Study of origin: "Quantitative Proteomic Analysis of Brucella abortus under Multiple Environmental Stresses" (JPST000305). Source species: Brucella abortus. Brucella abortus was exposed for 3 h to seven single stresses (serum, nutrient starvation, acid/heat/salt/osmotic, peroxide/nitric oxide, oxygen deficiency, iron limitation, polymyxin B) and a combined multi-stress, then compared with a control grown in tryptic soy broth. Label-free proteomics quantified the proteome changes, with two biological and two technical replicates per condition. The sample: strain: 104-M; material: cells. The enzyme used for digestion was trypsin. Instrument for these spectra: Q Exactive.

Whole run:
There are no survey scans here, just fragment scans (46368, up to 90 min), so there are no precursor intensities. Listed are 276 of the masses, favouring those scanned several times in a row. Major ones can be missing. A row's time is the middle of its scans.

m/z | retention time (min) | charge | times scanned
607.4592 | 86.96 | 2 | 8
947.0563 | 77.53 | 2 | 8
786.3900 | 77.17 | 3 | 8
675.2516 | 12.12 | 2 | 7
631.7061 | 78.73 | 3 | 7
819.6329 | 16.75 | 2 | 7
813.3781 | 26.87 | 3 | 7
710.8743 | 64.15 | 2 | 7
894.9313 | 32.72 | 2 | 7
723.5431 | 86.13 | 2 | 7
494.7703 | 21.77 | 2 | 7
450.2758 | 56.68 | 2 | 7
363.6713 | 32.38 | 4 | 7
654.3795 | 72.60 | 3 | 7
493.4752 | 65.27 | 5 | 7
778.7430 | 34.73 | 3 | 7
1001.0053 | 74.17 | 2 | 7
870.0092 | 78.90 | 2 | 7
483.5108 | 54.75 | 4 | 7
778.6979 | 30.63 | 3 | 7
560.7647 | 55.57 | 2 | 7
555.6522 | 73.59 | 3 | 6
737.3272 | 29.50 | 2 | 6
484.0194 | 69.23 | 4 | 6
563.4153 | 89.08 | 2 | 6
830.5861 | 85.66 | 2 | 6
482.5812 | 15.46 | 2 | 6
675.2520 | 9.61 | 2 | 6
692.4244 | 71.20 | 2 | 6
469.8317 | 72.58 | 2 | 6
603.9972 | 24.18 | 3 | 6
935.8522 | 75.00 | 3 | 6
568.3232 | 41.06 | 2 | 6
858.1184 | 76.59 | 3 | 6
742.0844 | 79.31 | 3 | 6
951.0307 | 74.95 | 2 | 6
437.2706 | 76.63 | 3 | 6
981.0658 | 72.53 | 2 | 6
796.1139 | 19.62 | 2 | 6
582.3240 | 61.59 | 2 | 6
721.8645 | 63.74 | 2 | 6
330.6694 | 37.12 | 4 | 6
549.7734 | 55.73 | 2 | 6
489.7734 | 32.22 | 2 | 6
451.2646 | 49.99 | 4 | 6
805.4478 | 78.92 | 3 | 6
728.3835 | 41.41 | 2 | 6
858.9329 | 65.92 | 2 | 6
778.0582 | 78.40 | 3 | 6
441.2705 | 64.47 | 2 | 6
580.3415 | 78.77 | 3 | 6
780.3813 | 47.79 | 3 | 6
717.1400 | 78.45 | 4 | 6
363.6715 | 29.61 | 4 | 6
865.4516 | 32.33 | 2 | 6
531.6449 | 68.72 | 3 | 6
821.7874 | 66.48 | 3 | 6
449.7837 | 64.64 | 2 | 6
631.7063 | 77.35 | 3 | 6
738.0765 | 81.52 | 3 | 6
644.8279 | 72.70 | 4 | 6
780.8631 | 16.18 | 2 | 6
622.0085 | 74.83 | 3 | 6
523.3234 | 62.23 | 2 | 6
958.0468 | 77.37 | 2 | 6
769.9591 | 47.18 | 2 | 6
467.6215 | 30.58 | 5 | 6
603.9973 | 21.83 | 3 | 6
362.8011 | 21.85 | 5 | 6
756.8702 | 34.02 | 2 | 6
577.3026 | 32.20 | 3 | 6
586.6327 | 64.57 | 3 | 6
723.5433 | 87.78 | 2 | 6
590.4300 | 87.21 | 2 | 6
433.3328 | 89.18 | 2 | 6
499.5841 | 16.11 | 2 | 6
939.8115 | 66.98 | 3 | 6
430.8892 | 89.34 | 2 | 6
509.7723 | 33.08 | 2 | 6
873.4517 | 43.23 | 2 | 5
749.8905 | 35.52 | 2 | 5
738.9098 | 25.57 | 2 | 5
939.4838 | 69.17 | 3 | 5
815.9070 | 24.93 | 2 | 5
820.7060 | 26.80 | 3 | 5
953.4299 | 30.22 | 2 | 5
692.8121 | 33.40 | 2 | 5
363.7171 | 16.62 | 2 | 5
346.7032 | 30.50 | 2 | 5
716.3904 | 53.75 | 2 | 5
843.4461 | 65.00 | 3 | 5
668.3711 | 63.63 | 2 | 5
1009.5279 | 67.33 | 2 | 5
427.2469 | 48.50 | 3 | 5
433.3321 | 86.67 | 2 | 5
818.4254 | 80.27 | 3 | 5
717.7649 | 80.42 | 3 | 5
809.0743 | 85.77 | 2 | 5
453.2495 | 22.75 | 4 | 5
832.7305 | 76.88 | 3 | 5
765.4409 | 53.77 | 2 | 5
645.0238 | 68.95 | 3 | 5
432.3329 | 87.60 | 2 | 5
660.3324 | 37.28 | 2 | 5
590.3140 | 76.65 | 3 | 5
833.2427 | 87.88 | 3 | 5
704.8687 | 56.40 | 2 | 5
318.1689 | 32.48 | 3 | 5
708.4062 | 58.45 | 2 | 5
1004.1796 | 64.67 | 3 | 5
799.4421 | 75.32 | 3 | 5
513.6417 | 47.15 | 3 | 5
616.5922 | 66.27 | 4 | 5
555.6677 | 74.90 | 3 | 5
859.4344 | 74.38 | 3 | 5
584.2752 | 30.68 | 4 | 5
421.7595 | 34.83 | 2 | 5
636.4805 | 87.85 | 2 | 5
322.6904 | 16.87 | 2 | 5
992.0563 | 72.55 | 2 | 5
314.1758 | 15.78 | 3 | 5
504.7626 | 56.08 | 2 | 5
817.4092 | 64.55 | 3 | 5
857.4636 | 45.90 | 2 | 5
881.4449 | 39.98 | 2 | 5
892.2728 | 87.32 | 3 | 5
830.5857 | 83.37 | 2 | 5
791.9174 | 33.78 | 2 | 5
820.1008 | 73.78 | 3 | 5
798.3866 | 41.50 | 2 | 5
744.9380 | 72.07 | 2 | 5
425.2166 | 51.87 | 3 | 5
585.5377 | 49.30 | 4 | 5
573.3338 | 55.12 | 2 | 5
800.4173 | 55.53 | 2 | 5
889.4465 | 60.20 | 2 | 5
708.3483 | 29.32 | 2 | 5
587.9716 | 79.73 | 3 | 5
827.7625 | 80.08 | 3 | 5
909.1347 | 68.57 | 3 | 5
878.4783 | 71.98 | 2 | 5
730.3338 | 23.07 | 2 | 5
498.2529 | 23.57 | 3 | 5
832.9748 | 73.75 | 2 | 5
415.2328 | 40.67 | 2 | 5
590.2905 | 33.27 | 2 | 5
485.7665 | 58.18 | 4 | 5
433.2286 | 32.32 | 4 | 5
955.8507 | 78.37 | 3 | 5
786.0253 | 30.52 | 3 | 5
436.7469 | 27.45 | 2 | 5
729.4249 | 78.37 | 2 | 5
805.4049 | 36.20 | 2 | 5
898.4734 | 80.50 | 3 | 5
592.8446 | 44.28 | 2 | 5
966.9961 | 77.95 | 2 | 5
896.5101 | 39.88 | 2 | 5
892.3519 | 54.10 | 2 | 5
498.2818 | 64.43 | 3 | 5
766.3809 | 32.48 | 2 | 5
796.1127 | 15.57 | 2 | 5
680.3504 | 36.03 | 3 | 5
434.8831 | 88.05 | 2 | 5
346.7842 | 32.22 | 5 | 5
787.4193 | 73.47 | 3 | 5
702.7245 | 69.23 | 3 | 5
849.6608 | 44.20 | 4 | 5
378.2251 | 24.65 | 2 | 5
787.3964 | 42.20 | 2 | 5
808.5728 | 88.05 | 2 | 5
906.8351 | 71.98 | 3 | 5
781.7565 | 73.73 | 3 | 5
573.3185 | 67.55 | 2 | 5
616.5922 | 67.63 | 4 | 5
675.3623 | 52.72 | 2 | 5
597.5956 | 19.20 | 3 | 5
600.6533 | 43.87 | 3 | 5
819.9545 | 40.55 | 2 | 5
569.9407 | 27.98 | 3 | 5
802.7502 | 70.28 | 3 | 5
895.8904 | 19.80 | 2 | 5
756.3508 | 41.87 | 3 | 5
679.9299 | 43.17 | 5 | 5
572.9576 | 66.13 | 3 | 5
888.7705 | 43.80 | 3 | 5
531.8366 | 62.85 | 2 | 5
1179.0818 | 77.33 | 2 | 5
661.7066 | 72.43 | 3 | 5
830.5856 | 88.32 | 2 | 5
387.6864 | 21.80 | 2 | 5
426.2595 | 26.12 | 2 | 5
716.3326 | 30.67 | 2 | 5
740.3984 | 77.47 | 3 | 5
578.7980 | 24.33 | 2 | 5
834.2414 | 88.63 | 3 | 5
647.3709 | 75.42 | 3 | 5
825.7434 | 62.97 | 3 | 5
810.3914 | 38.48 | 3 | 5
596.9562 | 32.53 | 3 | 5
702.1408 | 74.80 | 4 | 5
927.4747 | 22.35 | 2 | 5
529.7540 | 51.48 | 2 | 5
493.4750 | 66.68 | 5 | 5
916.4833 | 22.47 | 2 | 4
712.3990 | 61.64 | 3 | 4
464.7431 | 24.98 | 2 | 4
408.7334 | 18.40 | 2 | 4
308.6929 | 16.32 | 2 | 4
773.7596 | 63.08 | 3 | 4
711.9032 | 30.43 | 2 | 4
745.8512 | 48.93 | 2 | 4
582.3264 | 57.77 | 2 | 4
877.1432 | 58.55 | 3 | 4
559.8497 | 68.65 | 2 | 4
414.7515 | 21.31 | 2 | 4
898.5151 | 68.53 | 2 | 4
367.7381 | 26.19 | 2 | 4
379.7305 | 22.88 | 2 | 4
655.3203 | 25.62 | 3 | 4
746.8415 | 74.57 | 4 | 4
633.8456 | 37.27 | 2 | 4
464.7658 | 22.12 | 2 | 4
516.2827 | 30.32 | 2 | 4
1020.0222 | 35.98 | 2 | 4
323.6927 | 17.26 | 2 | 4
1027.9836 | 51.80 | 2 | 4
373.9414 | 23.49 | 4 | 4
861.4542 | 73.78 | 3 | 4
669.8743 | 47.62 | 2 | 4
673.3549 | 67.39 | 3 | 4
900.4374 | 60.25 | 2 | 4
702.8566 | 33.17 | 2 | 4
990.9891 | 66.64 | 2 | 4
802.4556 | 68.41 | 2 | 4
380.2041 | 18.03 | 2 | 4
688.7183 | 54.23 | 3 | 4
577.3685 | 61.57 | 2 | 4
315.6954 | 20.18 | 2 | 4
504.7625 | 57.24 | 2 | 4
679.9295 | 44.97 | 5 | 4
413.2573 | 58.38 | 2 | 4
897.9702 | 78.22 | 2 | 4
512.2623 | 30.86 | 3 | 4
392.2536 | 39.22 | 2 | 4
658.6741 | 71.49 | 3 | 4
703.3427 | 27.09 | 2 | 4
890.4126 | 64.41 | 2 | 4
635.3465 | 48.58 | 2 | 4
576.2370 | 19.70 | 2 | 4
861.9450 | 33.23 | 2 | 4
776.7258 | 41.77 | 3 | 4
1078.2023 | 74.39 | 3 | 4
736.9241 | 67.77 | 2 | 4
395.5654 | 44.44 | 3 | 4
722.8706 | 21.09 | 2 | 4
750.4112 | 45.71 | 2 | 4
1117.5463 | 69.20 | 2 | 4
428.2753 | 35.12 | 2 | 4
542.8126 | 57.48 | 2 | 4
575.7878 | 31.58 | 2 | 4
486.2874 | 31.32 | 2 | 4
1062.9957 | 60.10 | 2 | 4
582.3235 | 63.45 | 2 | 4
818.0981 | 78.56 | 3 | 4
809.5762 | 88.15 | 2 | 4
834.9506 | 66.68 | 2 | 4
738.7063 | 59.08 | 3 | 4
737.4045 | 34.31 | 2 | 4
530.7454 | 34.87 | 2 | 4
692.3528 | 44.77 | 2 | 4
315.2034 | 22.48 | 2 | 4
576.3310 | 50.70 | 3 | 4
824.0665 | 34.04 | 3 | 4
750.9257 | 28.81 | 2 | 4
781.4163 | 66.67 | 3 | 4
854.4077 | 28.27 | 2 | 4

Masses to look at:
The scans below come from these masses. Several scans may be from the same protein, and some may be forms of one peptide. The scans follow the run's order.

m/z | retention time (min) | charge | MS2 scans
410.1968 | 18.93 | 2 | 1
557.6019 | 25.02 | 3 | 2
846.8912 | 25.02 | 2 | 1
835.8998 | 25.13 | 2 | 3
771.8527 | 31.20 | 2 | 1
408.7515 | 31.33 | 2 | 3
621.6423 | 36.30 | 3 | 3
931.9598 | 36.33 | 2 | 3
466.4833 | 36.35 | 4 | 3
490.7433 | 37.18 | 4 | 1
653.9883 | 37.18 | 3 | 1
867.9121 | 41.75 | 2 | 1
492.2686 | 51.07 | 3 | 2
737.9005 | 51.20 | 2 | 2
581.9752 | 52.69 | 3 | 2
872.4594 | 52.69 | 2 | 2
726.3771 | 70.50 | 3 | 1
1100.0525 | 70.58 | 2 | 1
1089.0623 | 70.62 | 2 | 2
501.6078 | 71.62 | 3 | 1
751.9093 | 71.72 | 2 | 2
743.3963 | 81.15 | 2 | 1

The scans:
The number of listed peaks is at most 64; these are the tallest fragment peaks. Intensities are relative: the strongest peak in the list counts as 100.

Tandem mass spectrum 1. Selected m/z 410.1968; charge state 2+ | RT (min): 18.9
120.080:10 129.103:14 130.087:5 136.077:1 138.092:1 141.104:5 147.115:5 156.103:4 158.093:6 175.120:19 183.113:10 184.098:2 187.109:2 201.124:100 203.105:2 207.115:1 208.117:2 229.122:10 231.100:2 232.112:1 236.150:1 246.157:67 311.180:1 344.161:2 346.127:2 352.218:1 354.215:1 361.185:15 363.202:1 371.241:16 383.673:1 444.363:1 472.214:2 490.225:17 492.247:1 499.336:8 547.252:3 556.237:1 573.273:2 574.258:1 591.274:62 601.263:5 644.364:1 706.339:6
Peak annotations: y1-NH3 at 158.093, y1 at 175.120, a2 at 201.124, int(TE-CO) at 203.105, b2 at 229.122, int(TE) at 231.100, y2 at 246.157, y3-NH3 at 344.161, int(TED) at 346.127, y3 at 361.185, y4-H2O at 472.214, y4 at 490.225, y5 at 591.274
First choice: DLTEDAR
Conf.: secure

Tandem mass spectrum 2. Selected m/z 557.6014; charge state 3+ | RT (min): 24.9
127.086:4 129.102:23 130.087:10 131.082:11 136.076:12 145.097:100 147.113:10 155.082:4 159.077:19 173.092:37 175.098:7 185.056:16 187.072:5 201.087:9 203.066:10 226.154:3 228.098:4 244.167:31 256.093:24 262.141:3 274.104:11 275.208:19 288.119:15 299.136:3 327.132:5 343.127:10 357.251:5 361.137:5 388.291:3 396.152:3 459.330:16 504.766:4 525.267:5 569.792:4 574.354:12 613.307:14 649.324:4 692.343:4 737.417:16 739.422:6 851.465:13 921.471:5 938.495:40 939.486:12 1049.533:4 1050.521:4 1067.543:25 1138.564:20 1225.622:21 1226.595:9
Peak annotations: y1-H2O at 129.102, y1-NH3 at 130.087, int(SA-CO) at 131.082, imm. Y at 136.076, a2 at 145.097, y1 at 147.113, b2-H2O at 155.082, int(SA) at 159.077, b2 at 173.092, int(DS-H2O) at 185.056, int(AD) at 187.072, int(AE) at 201.087, int(DS) at 203.066, int(ADS-H2O) at 256.093, int(ADS) at 274.104, y2 at 275.208, b3 at 288.119, int(DSAS) at 361.137, y3 at 388.291, y4 at 459.330, y9-H2O 2+ at 525.267, y10 2+ at 569.792, y5 at 574.354, y11 2+ at 613.307, y13 2+ at 692.343, y6 at 737.417, y7 at 851.465, y8-NH3 at 921.471, y8 at 938.495, y9-H2O at 1049.533, y9-NH3 at 1050.521, y9 at 1067.543, y10 at 1138.564
First choice: TADSASAESNYDALKK
Conf.: secure

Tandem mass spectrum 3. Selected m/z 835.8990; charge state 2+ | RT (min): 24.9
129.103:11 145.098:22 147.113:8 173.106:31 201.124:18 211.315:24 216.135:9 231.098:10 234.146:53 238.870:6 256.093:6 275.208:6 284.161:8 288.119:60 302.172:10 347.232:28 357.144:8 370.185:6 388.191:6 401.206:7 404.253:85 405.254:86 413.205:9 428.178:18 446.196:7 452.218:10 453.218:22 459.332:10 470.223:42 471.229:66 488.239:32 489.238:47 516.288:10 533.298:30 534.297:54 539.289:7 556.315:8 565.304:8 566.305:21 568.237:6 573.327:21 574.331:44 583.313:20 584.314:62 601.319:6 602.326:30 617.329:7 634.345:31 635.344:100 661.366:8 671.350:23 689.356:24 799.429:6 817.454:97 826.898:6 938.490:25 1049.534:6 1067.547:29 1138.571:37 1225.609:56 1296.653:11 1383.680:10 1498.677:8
Same neutral mass as scan 2, at another charge and at about the same time. Shared peaks include scan 2's b3, y1, y2, y4, y8, y9 and y10.
Peak annotations: y1-H2O at 129.103, a2 at 145.098, y1 at 147.113, y2 at 275.208, b3 at 288.119, b4-H2O at 357.144, b5-H2O at 428.178, b5 at 446.196, y4 at 459.332, p-H2O 2+ at 826.898, y8 at 938.490, y9-H2O at 1049.534, y9 at 1067.547, y10 at 1138.571, y11 at 1225.609, y12 at 1296.653, y13 at 1383.680, y14 at 1498.677
First choice: TADSASAESNYDALKK
Conf.: secure

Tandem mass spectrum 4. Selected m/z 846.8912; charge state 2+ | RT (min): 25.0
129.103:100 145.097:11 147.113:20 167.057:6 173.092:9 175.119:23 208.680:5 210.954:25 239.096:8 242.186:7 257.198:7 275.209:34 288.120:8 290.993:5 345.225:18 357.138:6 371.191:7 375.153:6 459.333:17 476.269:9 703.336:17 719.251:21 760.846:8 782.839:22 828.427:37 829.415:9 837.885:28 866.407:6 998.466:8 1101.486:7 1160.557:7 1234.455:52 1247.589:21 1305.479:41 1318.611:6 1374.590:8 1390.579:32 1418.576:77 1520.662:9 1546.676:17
Against scan 3, the neutral mass is about 21.98 Da heavier. Recurring here: scan 3's b3, y1, y2 and y4. Moved by the same mass: scan 3's y10 to 1160.557, y11 to 1247.589, y12 to 1318.611, y14 to 1520.662.
Peak annotations: y1-H2O at 129.103, a2 at 145.097, y1 at 147.113, b2 at 173.092, int(LK) at 242.186, y2-H2O at 257.198, y2 at 275.209, b3 at 288.120, b4-H2O at 357.138, b4 at 375.153, y4 at 459.333, y13 2+ at 703.336, y14 2+ at 760.846, p-H2O 2+ at 837.885, y10 at 1160.557, b12 at 1234.455, y11 at 1247.589, b13 at 1305.479, y12 at 1318.611, a14 at 1390.579, b14 at 1418.576, y14 at 1520.662, b15 at 1546.676
First choice: TADSASAESNYDALKK plus a sodium ion in place of a proton (+21.982 Da), site not determined
Conf.: probable

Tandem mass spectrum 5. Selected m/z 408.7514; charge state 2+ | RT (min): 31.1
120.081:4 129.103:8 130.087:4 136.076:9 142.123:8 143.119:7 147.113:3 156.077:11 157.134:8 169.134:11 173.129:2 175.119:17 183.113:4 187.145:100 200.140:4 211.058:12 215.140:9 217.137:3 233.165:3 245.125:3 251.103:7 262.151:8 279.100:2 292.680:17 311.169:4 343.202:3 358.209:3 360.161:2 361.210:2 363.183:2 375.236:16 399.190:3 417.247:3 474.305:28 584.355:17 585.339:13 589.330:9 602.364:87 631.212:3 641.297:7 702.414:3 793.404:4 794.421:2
Peak annotations: y1 at 175.119, a2 at 187.145, b2 at 215.140, y2-NH3 at 245.125, y2 at 262.151, y5-H2O 2+ at 292.680, b3 at 343.202, y3-NH3 at 358.209, y3 at 375.236, y4 at 474.305, y5-H2O at 584.355, y5-NH3 at 585.339, y5 at 602.364
First choice: TIQVLSR
Conf.: secure

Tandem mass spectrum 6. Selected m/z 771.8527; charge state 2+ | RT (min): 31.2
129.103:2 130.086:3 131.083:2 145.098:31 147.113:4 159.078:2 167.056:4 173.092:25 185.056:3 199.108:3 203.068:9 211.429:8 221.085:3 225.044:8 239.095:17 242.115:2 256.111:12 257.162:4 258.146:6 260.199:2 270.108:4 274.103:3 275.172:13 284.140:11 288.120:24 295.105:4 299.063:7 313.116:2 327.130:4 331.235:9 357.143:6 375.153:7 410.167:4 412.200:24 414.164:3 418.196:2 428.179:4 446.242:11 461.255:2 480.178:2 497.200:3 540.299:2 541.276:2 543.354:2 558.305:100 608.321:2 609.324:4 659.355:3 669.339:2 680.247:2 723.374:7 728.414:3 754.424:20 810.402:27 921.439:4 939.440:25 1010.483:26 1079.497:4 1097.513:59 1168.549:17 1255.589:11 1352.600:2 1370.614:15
Relative to scan 2, this peptide measures about 128.09 Da lighter. Shared peaks include that scan's b2, b3 and y1. Shifted by that mass: that scan's y3 to 260.199 (y2 here), y4 to 331.235 (y3 here), y6 to 609.324 (y5 here), y7 to 723.374 (y6 here), y8 to 810.402 (y7 here).
Peak annotations: y1-H2O at 129.103, y1-NH3 at 130.086, int(SA-CO) at 131.083, a2 at 145.098, y1 at 147.113, int(SA) at 159.078, b2 at 173.092, int(DS-H2O) at 185.056, int(DS) at 203.068, y2 at 260.199, b3-H2O at 270.108, int(ADS) at 274.103, b3 at 288.120, y3 at 331.235, b4-H2O at 357.143, b4 at 375.153, b5-H2O at 428.179, y5 at 609.324, y6 at 723.374, y7 at 810.402, y8-H2O at 921.439, y8 at 939.440, y9 at 1010.483, y10-H2O at 1079.497, y10 at 1097.513, y11 at 1168.549, y12 at 1255.589, y13-H2O at 1352.600, y13 at 1370.614
First choice: TADSASAESNYDALK
Conf.: secure

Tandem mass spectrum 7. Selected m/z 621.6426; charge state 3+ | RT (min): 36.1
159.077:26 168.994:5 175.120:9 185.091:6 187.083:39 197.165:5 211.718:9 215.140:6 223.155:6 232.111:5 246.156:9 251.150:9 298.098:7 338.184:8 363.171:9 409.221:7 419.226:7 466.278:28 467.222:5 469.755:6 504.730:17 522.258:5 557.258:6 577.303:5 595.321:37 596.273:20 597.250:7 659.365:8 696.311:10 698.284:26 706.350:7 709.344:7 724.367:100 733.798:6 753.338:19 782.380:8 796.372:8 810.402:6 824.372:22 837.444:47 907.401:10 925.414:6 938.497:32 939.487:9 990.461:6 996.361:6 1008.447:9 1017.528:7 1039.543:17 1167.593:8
Peak annotations: a2 at 159.077, int(TL) at 215.140, int(LH-CO) at 223.155, int(LH) at 251.150, int(HC[+57.0215]) at 298.098, y6 2+ at 419.226, y3 at 466.278, y7 2+ at 469.755, b10-H2O 2+ at 504.730, y4-H2O at 577.303, y4 at 595.321, b5 at 597.250, b6 at 696.311, y5-H2O at 706.350, y5 at 724.367, b7 at 753.338, y13 2+ at 782.380, b8 at 824.372, y6 at 837.444, b9-H2O at 907.401, b9 at 925.414, y7 at 938.497, b10-H2O at 1008.447, y8 at 1039.543, y10 at 1167.593
First choice: GELHC[+57.0215]VGATTLEEYRK
Conf.: secure

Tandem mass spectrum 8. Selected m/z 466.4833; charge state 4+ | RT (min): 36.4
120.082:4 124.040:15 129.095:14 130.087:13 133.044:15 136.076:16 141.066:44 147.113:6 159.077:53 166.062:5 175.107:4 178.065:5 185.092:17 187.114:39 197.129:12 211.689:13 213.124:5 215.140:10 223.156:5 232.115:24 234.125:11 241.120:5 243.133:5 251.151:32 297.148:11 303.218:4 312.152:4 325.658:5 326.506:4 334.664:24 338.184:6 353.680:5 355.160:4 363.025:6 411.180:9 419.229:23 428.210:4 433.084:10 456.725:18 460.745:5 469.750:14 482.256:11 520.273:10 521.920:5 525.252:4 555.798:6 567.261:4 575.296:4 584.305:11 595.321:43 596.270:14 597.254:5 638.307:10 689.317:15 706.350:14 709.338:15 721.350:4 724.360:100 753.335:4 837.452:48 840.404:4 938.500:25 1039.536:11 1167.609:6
Same neutral mass as scan 7, in a different charge state and at about the same time. Shared peaks include scan 7's y4, y5, y6, y6 2+, y7, y7 2+, y8 and y10.
Peak annotations: y1-NH3 at 130.087, imm. C(cam) at 133.044, imm. Y at 136.076, y1 at 147.113, a2 at 159.077, int(TL-H2O) at 197.129, int(TL) at 215.140, int(LH-CO) at 223.156, int(EL) at 243.133, int(LH) at 251.151, y2 at 303.218, y5-H2O 2+ at 353.680, int(LHC[+57.0215]) at 411.180, y6 2+ at 419.229, y7-H2O 2+ at 460.745, y7 2+ at 469.750, y8 2+ at 520.273, y13 3+ at 521.920, y9 2+ at 555.798, y10-H2O 2+ at 575.296, y10 2+ at 584.305, y4 at 595.321, b5 at 597.254, y5-H2O at 706.350, y5 at 724.360, b7 at 753.335, y6 at 837.452, y7 at 938.500, y8 at 1039.536, y10 at 1167.609
First choice: GELHC[+57.0215]VGATTLEEYRK
Conf.: secure

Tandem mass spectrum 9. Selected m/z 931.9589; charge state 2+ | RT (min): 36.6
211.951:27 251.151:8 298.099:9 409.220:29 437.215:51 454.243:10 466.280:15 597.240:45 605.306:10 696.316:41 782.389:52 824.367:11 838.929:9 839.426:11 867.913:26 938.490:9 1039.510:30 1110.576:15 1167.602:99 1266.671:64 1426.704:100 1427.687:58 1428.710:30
Same neutral mass as scan 8, at another charge and at about the same time. Recurring here: that scan's b5, y7 and y10.
Peak annotations: int(LH) at 251.151, int(HC[+57.0215]) at 298.099, a4 at 409.220, b4 at 437.215, y3 at 466.280, b5 at 597.240, b6 at 696.316, y13 2+ at 782.389, b8 at 824.367, y14 2+ at 838.929, y14 2+ isotope at 839.426, y7 at 938.490, y9 at 1110.576, y10 at 1167.602, y11 at 1266.671, y12 at 1426.704
First choice: GELHC[+57.0215]VGATTLEEYRK
Conf.: secure

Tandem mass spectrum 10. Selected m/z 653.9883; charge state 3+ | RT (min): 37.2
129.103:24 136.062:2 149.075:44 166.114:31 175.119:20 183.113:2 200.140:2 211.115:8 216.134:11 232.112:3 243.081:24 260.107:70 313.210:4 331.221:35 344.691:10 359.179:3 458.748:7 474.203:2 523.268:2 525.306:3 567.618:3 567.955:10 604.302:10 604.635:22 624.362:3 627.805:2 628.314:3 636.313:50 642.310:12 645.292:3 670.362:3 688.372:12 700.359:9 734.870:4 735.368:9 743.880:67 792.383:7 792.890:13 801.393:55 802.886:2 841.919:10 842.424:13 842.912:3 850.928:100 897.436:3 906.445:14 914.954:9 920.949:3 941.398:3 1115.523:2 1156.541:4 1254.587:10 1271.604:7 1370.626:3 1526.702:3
Peak annotations: y2 2+ at 166.114, y1 at 175.119, int(SK) at 216.134, a2 at 232.112, b2-NH3 at 243.081, b2 at 260.107, y2-H2O at 313.210, y2 at 331.221, y5 2+ at 344.691, b3 at 359.179, y7 2+ at 458.748, b4 at 474.203, y8 2+ at 523.268, y14 3+ at 567.618, y10-NH3 2+ at 627.805, y10 2+ at 636.313, y5-H2O at 670.362, y5 at 688.372, y11 2+ at 700.359, y12-H2O 2+ at 734.870, y12-NH3 2+ at 735.368, y12 2+ at 743.880, y13-H2O 2+ at 792.383, y13 2+ at 801.393, y14-H2O 2+ at 841.919, y14-H2O 2+ isotope at 842.424, y14 2+ at 850.928, y15-NH3 2+ at 906.445, y15 2+ at 914.954
First choice: MQVDSKPEELDEIDRR
Conf.: secure

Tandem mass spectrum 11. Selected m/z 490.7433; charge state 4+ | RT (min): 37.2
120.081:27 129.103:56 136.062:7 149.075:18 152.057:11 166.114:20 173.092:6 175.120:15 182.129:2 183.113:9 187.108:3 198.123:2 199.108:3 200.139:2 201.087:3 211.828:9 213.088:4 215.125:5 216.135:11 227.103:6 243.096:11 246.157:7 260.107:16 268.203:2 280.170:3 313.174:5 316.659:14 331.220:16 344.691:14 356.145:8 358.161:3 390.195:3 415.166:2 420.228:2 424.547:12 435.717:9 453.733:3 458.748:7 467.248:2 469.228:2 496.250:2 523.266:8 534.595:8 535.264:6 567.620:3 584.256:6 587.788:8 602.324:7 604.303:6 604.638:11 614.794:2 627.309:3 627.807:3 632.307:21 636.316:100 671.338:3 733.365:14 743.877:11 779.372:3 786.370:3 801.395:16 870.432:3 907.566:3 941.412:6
The same neutral mass as scan 10, at another charge and at about the same time. Shared peaks include that scan's y2 2+, y5 2+, y7 2+, y8 2+, y10 2+, y12 2+, y13 2+ and y14 3+.
Peak annotations: y2 2+ at 166.114, y1 at 175.120, int(SK-H2O) at 198.123, int(PE-CO) at 199.108, int(SK) at 216.135, int(PE) at 227.103, b2 at 260.107, y4 2+ at 280.170, y2 at 331.220, y5 2+ at 344.691, int(PEE) at 356.145, int(ELD) at 358.161, y10 3+ at 424.547, y7 2+ at 458.748, y11 3+ at 467.248, int(PEEL) at 469.228, y12 3+ at 496.250, y8 2+ at 523.266, y13 3+ at 534.595, y14 3+ at 567.620, int(PEELD) at 584.256, y9 2+ at 587.788, y10-H2O 2+ at 627.309, y10-NH3 2+ at 627.807, y10 2+ at 636.316, y12 2+ at 743.877, y13 2+ at 801.395
First choice: MQVDSKPEELDEIDRR
Conf.: secure

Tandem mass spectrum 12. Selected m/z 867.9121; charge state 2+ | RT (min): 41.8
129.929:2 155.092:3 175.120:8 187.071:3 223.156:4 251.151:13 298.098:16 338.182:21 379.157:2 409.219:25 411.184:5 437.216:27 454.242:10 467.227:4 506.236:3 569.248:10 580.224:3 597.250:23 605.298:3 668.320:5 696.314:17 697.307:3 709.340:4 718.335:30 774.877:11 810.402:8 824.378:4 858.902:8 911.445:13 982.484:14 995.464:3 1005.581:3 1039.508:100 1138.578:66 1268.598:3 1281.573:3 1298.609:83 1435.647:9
Compared with scan 9, the neutral mass is about 128.09 Da lighter. The peaks in common include scan 9's b4, b5, b6 and b8. Moved by the same mass: scan 9's y3 to 338.182 (y2 here), y7 to 810.402 (y6 here), y9 to 982.484 (y8 here), y10 to 1039.508 (y9 here), y11 to 1138.578 (y10 here).
Peak annotations: y1 at 175.120, b2 at 187.071, int(LH-CO) at 223.156, int(LH) at 251.151, int(HC[+57.0215]) at 298.098, y2 at 338.182, a4 at 409.219, int(LHC[+57.0215]) at 411.184, b4 at 437.216, y3 at 467.227, a5 at 569.248, b5 at 597.250, a6 at 668.320, b6 at 696.314, y12 2+ at 718.335, y13 2+ at 774.877, y6 at 810.402, b8 at 824.378, p-H2O 2+ at 858.902, y7 at 911.445, y8 at 982.484, y9 at 1039.508, y10 at 1138.578, b12 at 1268.598, y11-NH3 at 1281.573, y11 at 1298.609, y12 at 1435.647
First choice: GELHC[+57.0215]VGATTLEEYR
Conf.: secure

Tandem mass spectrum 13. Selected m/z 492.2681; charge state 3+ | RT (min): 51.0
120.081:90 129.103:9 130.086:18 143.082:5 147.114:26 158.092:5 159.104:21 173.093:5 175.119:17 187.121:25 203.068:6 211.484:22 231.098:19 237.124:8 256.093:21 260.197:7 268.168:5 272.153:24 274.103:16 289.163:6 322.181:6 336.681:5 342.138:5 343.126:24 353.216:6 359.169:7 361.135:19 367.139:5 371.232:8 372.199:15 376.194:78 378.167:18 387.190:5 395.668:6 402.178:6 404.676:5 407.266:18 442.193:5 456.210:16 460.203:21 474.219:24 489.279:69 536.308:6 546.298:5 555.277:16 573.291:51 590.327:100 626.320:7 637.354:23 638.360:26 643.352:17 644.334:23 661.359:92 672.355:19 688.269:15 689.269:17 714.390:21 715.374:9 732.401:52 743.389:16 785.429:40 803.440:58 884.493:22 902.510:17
Peak annotations: int(AA) at 143.082, y1-NH3 at 158.092, int(AT) at 173.093, y1 at 175.119, int(SD) at 203.068, int(DSA-H2O) at 256.093, int(DSA) at 274.103, y2 at 289.163, y6-H2O 2+ at 322.181, y3-NH3 at 359.169, int(SDSA) at 361.135, int(SALV) at 371.232, y3 at 376.194, int(DSAL) at 387.190, b5-H2O at 442.193, b5 at 460.203, y4 at 489.279, b6-H2O at 555.277, b6 at 573.291, y5 at 590.327, y6-H2O at 643.352, y6-NH3 at 644.334, y6 at 661.359, b7 at 672.355, y7-H2O at 714.390, y7-NH3 at 715.374, y7 at 732.401, b8 at 743.389, y8-H2O at 785.429, y8 at 803.440, y9-H2O at 884.493, y9 at 902.510
First choice: VSDSALVAAATLSNR
Conf.: secure
Looks chimeric with: TYHGGDGFTEFLK, 3+, precursor 491.23. Ions: y1 at 147.114, y2 at 260.197, b3 at 402.178, y3 at 407.266, y4 at 536.308, y5 at 637.354, b7 at 688.269

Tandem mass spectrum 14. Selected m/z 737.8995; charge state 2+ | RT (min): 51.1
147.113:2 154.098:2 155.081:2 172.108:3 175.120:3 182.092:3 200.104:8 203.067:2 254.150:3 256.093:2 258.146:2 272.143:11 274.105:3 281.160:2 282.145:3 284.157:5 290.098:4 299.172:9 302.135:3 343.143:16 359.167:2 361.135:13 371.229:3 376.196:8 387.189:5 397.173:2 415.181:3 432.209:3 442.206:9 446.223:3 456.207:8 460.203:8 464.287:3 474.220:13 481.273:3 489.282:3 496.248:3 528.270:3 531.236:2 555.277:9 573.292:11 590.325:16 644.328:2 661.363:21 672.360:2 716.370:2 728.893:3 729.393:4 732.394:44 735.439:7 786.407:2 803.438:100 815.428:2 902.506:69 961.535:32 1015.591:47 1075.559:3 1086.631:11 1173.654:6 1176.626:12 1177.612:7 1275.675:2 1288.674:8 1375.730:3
The same neutral mass as scan 13, at another charge and at about the same time. The peaks in common include scan 13's y1, y3, y4, y5, y6, y7, y8 and y9.
Peak annotations: y1 at 175.120, int(SD) at 203.067, int(DSA-H2O) at 256.093, int(DSA) at 274.105, int(SDS) at 290.098, b3 at 302.135, y3-NH3 at 359.167, int(SDSA) at 361.135, int(SALV) at 371.229, y3 at 376.196, int(DSAL) at 387.189, a5 at 432.209, b5 at 460.203, y4 at 489.282, b6-H2O at 555.277, b6 at 573.292, y5 at 590.325, y6-NH3 at 644.328, y6 at 661.363, b7 at 672.360, p-H2O 2+ at 728.893, p-NH3 2+ at 729.393, y7 at 732.394, y8-NH3 at 786.407, y8 at 803.438, y9 at 902.506, y10 at 1015.591, y11 at 1086.631, y12 at 1173.654, y13 at 1288.674, y14 at 1375.730
First choice: VSDSALVAAATLSNR
Conf.: secure
Looks chimeric with: QAVTNPEGTLFAVK, 2+, precursor 737.90. Ions: y1 at 147.113, b2 at 200.104, b3 at 299.172, y4 at 464.287, y7 at 735.439, y9 at 961.535, y11 at 1176.626

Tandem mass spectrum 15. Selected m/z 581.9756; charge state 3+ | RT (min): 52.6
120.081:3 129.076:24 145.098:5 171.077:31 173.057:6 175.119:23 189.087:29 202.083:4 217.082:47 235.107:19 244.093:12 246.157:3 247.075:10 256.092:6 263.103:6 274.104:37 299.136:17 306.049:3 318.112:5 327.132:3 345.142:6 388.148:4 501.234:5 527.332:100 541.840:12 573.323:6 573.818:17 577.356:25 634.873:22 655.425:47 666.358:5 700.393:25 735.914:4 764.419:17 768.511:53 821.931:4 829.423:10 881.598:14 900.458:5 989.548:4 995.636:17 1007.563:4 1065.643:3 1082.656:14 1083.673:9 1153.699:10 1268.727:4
Peak annotations: int(DG) at 173.057, y1 at 175.119, a2 at 189.087, int(SN) at 202.083, b2 at 217.082, int(DGA) at 244.093, y2 at 246.157, int(MD) at 247.075, b3-H2O at 256.092, b3 at 274.104, int(AMD) at 318.112, b4-H2O at 327.132, b4 at 345.142, int(DASN) at 388.148, y5 at 527.332, y10 2+ at 541.840, y11 2+ at 577.356, y12 2+ at 634.873, y6 at 655.425, y13 2+ at 700.393, y14 2+ at 735.914, y15 2+ at 764.419, y7 at 768.511, y16 2+ at 821.931, y8 at 881.598, y9 at 995.636, y10-NH3 at 1065.643, y10 at 1082.656, y11 at 1153.699, y12 at 1268.727
First choice: TDGAMDASNLLKPALAR
Conf.: secure

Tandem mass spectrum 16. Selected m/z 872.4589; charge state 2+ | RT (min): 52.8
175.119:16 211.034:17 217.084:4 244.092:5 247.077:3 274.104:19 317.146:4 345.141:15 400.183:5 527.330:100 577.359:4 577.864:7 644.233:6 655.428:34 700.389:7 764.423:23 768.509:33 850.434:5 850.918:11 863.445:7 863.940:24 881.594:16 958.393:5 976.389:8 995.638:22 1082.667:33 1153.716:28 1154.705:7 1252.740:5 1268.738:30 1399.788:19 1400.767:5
Same neutral mass as scan 15, in a different charge state and at about the same time. The peaks in common include that scan's y8, y9, y10, y11, y11 2+, y12, y13 2+ and y15 2+.
Peak annotations: y1 at 175.119, b2 at 217.084, int(DGA) at 244.092, int(MD) at 247.077, b3 at 274.104, a4 at 317.146, b4 at 345.141, y5 at 527.330, y11 2+ at 577.359, b7-H2O at 644.233, y6 at 655.428, y13 2+ at 700.389, y15 2+ at 764.423, y7 at 768.509, p-H2O 2+ at 863.445, p-NH3 2+ at 863.940, y8 at 881.594, b10-H2O at 958.393, y9 at 995.638, y10 at 1082.667, y11 at 1153.716, y12 at 1268.738, y13 at 1399.788
First choice: TDGAMDASNLLKPALAR
Conf.: secure

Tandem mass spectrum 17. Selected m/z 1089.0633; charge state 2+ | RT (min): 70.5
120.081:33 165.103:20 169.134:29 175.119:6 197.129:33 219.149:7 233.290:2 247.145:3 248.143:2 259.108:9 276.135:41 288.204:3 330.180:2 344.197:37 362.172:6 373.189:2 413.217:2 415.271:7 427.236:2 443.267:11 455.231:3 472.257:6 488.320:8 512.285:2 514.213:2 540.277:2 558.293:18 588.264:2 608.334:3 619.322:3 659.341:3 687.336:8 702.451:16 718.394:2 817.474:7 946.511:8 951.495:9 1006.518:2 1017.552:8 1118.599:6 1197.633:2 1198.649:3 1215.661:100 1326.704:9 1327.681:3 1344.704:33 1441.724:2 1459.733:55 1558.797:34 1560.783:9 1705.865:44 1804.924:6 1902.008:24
Peak annotations: imm. F at 120.081, int(PV-CO) at 169.134, y1 at 175.119, int(PV) at 197.129, int(VF-CO) at 219.149, int(VF) at 247.145, a2 at 248.143, b2-NH3 at 259.108, b2 at 276.135, y2 at 288.204, int(PVF) at 344.197, int(FVD) at 362.172, b3 at 373.189, int(PVFV) at 443.267, b4-NH3 at 455.231, b4 at 472.257, y4 at 488.320, int(PTAED) at 514.213, int(PVFVD) at 558.293, y11 2+ at 608.334, b5 at 619.322, int(PVFVDE) at 687.336, y6 at 702.451, b6 at 718.394, y7 at 817.474, y8 at 946.511, y17 2+ at 951.495, y18-H2O 2+ at 1006.518, y9 at 1017.552, y10 at 1118.599, y11 at 1215.661, y12-H2O at 1326.704, y12-NH3 at 1327.681, y12 at 1344.704, y13-H2O at 1441.724, y13 at 1459.733, y14 at 1558.797, y15 at 1705.865, y16 at 1804.924, y17 at 1902.008
First choice: FQPVFVDEPTAEDTISILR
Conf.: secure

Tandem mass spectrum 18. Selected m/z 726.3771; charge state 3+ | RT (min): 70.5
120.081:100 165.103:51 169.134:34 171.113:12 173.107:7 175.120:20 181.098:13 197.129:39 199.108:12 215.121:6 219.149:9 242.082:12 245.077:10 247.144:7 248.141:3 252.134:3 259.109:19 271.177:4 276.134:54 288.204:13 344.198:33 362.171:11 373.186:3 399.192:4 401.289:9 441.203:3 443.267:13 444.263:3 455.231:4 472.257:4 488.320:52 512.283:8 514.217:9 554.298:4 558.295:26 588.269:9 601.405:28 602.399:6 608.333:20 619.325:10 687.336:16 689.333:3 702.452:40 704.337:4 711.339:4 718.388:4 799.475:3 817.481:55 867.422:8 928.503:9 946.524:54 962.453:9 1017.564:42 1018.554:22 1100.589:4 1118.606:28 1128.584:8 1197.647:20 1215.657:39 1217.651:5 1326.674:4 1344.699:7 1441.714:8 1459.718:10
The same neutral mass as scan 17, in a different charge state and at about the same time. Recurring here: scan 17's y7, y8, y9, y10, y11, y11 2+, y12 and y13.
Peak annotations: imm. F at 120.081, int(PV-CO) at 169.134, int(PT-CO) at 171.113, y1 at 175.120, int(PT-H2O) at 181.098, int(PV) at 197.129, int(PT) at 199.108, int(VF-CO) at 219.149, int(DE) at 245.077, int(VF) at 247.144, a2 at 248.141, b2-NH3 at 259.109, y2-NH3 at 271.177, b2 at 276.134, y2 at 288.204, int(PVF) at 344.198, int(FVD) at 362.171, b3 at 373.186, y3 at 401.289, int(PVFV) at 443.267, a4 at 444.263, b4-NH3 at 455.231, b4 at 472.257, y4 at 488.320, int(PTAED) at 514.217, int(PVFVD) at 558.295, y5 at 601.405, y11 2+ at 608.333, b5 at 619.325, int(PVFVDE) at 687.336, y6 at 702.452, b6 at 718.388, y7-H2O at 799.475, y7 at 817.481, y8-H2O at 928.503, y8 at 946.524, b8 at 962.453, y9 at 1017.564, y10-H2O at 1100.589, y10 at 1118.606, y11-H2O at 1197.647, y11 at 1215.657, y12-H2O at 1326.674, y12 at 1344.699, y13-H2O at 1441.714, y13 at 1459.718
First choice: FQPVFVDEPTAEDTISILR
Conf.: secure

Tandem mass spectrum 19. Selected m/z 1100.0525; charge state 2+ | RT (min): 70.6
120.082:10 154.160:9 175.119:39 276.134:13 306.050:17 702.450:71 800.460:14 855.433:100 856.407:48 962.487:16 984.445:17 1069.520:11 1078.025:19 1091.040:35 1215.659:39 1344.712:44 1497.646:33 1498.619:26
Peak annotations: imm. F at 120.082, y1 at 175.119, b2 at 276.134, y6 at 702.450, y17 2+ at 962.487, b8 at 984.445, p-H2O 2+ at 1091.040, y11 at 1215.659, y12 at 1344.712, b13 at 1497.646
First choice: FQPVFVDEPTAEDTISILR with a sodium ion in place of a proton (+21.982 Da) (unlocalised)
Conf.: uncertain

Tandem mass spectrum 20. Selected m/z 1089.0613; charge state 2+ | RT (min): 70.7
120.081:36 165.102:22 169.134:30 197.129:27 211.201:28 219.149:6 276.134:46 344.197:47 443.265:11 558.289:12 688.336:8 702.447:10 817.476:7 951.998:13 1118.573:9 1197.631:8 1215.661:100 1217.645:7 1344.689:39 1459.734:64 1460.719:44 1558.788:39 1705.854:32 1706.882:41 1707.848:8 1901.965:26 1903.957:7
The same neutral mass as scan 18, in a different charge state and at about the same time. The peaks in common include scan 18's b2, y6, y7, y11, y12 and y13.
Peak annotations: imm. F at 120.081, int(PV-CO) at 169.134, int(PV) at 197.129, b2 at 276.134, int(PVF) at 344.197, int(PVFV) at 443.265, int(PVFVD) at 558.289, y6 at 702.447, y7 at 817.476, y11-H2O at 1197.631, y11 at 1215.661, y12 at 1344.689, y13 at 1459.734, y14 at 1558.788, y15 at 1705.854, y17 at 1901.965
First choice: FQPVFVDEPTAEDTISILR
Conf.: probable

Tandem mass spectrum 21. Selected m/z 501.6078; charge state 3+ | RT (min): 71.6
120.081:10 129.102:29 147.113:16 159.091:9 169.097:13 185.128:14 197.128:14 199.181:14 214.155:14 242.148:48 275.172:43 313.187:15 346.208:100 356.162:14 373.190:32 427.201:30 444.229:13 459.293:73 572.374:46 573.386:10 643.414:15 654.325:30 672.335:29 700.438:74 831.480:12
Peak annotations: y1-H2O at 129.102, y1 at 147.113, int(AL) at 185.128, a2 at 214.155, b2 at 242.148, y3 at 275.172, int(IAGA) at 313.187, y4 at 346.208, b3-NH3 at 356.162, b3 at 373.190, b4-NH3 at 427.201, b4 at 444.229, y5 at 459.293, y6 at 572.374, y7 at 643.414, b6-H2O at 654.325, b6 at 672.335, y8 at 700.438, y9 at 831.480
First choice: QLMALDMGALIAGAK
Conf.: secure

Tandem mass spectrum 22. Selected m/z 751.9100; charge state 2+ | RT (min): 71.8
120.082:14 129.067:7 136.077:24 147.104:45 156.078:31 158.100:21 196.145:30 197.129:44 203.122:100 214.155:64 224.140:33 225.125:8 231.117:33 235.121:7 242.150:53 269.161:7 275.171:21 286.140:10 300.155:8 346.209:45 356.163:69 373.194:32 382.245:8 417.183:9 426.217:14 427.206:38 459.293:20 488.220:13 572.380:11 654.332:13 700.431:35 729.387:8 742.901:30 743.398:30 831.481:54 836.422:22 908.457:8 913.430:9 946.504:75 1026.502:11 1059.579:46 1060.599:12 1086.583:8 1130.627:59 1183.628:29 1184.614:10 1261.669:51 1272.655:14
The same neutral mass as scan 21, in a different charge state and at about the same time. The peaks in common include scan 21's b2, b3, y3, y4, y5, y6, y8 and y9.
Peak annotations: int(GA) at 129.067, a2 at 214.155, b2-H2O at 224.140, b2-NH3 at 225.125, b2 at 242.150, y3 at 275.171, int(ALD) at 300.155, y4 at 346.209, b3-NH3 at 356.163, b3 at 373.194, int(LDMG) at 417.183, b4-H2O at 426.217, b4-NH3 at 427.206, y5 at 459.293, y6 at 572.380, b6-H2O at 654.332, y8 at 700.431, p-H2O 2+ at 742.901, p-NH3 2+ at 743.398, y9 at 831.481, b9-H2O at 913.430, y10 at 946.504, b10-H2O at 1026.502, y11 at 1059.579, y12 at 1130.627, y13 at 1261.669
First choice: QLMALDMGALIAGAK
Conf.: secure

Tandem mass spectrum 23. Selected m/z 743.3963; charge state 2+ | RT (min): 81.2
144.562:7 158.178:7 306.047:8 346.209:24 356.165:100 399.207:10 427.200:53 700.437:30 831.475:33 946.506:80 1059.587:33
Relative to scan 21, this peptide measures about 17.02 Da lighter. The peaks in common include that scan's y4, y8 and y9. Moved by the same mass: scan 21's b3 to 356.165, b4 to 427.200.
Peak annotations: y4 at 346.209, b3 at 356.165, a4 at 399.207, b4 at 427.200, y8 at 700.437, y9 at 831.475, y10 at 946.506, y11 at 1059.587
First choice: [-17.0265]-QLMALDMGALIAGAK
Conf.: probable

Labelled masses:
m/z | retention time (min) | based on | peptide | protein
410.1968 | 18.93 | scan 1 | DLTEDAR | clpB
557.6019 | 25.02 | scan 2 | TADSASAESNYDALKK | clpB
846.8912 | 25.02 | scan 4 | TADSASAESNYDALKK and a sodium ion in place of a proton (+21.982 Da), position not fixed by the fragments | clpB
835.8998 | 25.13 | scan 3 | TADSASAESNYDALKK | clpB
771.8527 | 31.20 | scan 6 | TADSASAESNYDALK | clpB
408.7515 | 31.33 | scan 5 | TIQVLSR | clpB
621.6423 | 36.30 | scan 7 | GELHC[+57.0215]VGATTLEEYRK | clpB
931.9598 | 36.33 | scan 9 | GELHC[+57.0215]VGATTLEEYRK | clpB
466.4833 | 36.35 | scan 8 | GELHC[+57.0215]VGATTLEEYRK | clpB
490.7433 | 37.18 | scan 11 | MQVDSKPEELDEIDRR | clpB
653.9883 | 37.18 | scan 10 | MQVDSKPEELDEIDRR | clpB
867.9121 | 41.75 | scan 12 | GELHC[+57.0215]VGATTLEEYR | clpB
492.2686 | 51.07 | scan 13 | VSDSALVAAATLSNR | clpB
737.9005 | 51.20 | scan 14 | VSDSALVAAATLSNR | clpB
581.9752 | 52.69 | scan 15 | TDGAMDASNLLKPALAR | clpB
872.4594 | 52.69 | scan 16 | TDGAMDASNLLKPALAR | clpB
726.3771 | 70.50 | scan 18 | FQPVFVDEPTAEDTISILR | clpB
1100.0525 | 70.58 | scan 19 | FQPVFVDEPTAEDTISILR and a sodium ion in place of a proton (+21.982 Da), position not fixed by the fragments (only a guess) | clpB, if the peptide is right
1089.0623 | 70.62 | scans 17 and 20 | FQPVFVDEPTAEDTISILR | clpB
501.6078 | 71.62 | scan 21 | QLMALDMGALIAGAK | clpB
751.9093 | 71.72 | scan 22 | QLMALDMGALIAGAK | clpB
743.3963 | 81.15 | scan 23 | [-17.0265]-QLMALDMGALIAGAK | clpB

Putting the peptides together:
- Scans 1, 2, 3, 4, 5, 6, 7, 8, 9, 10, 11, 12, 13, 14, 15, 16, 17, 18, 20, 21, 22 and 23: 11 peptides of Chaperone protein ClpB (clpB, Q57B27). These scans cover residues 149-164, 168-174, 191-197, 237-251, 290-322, 334-352, 366-380 and 404-419 of its 874 residues. Scan 19 may belong here too.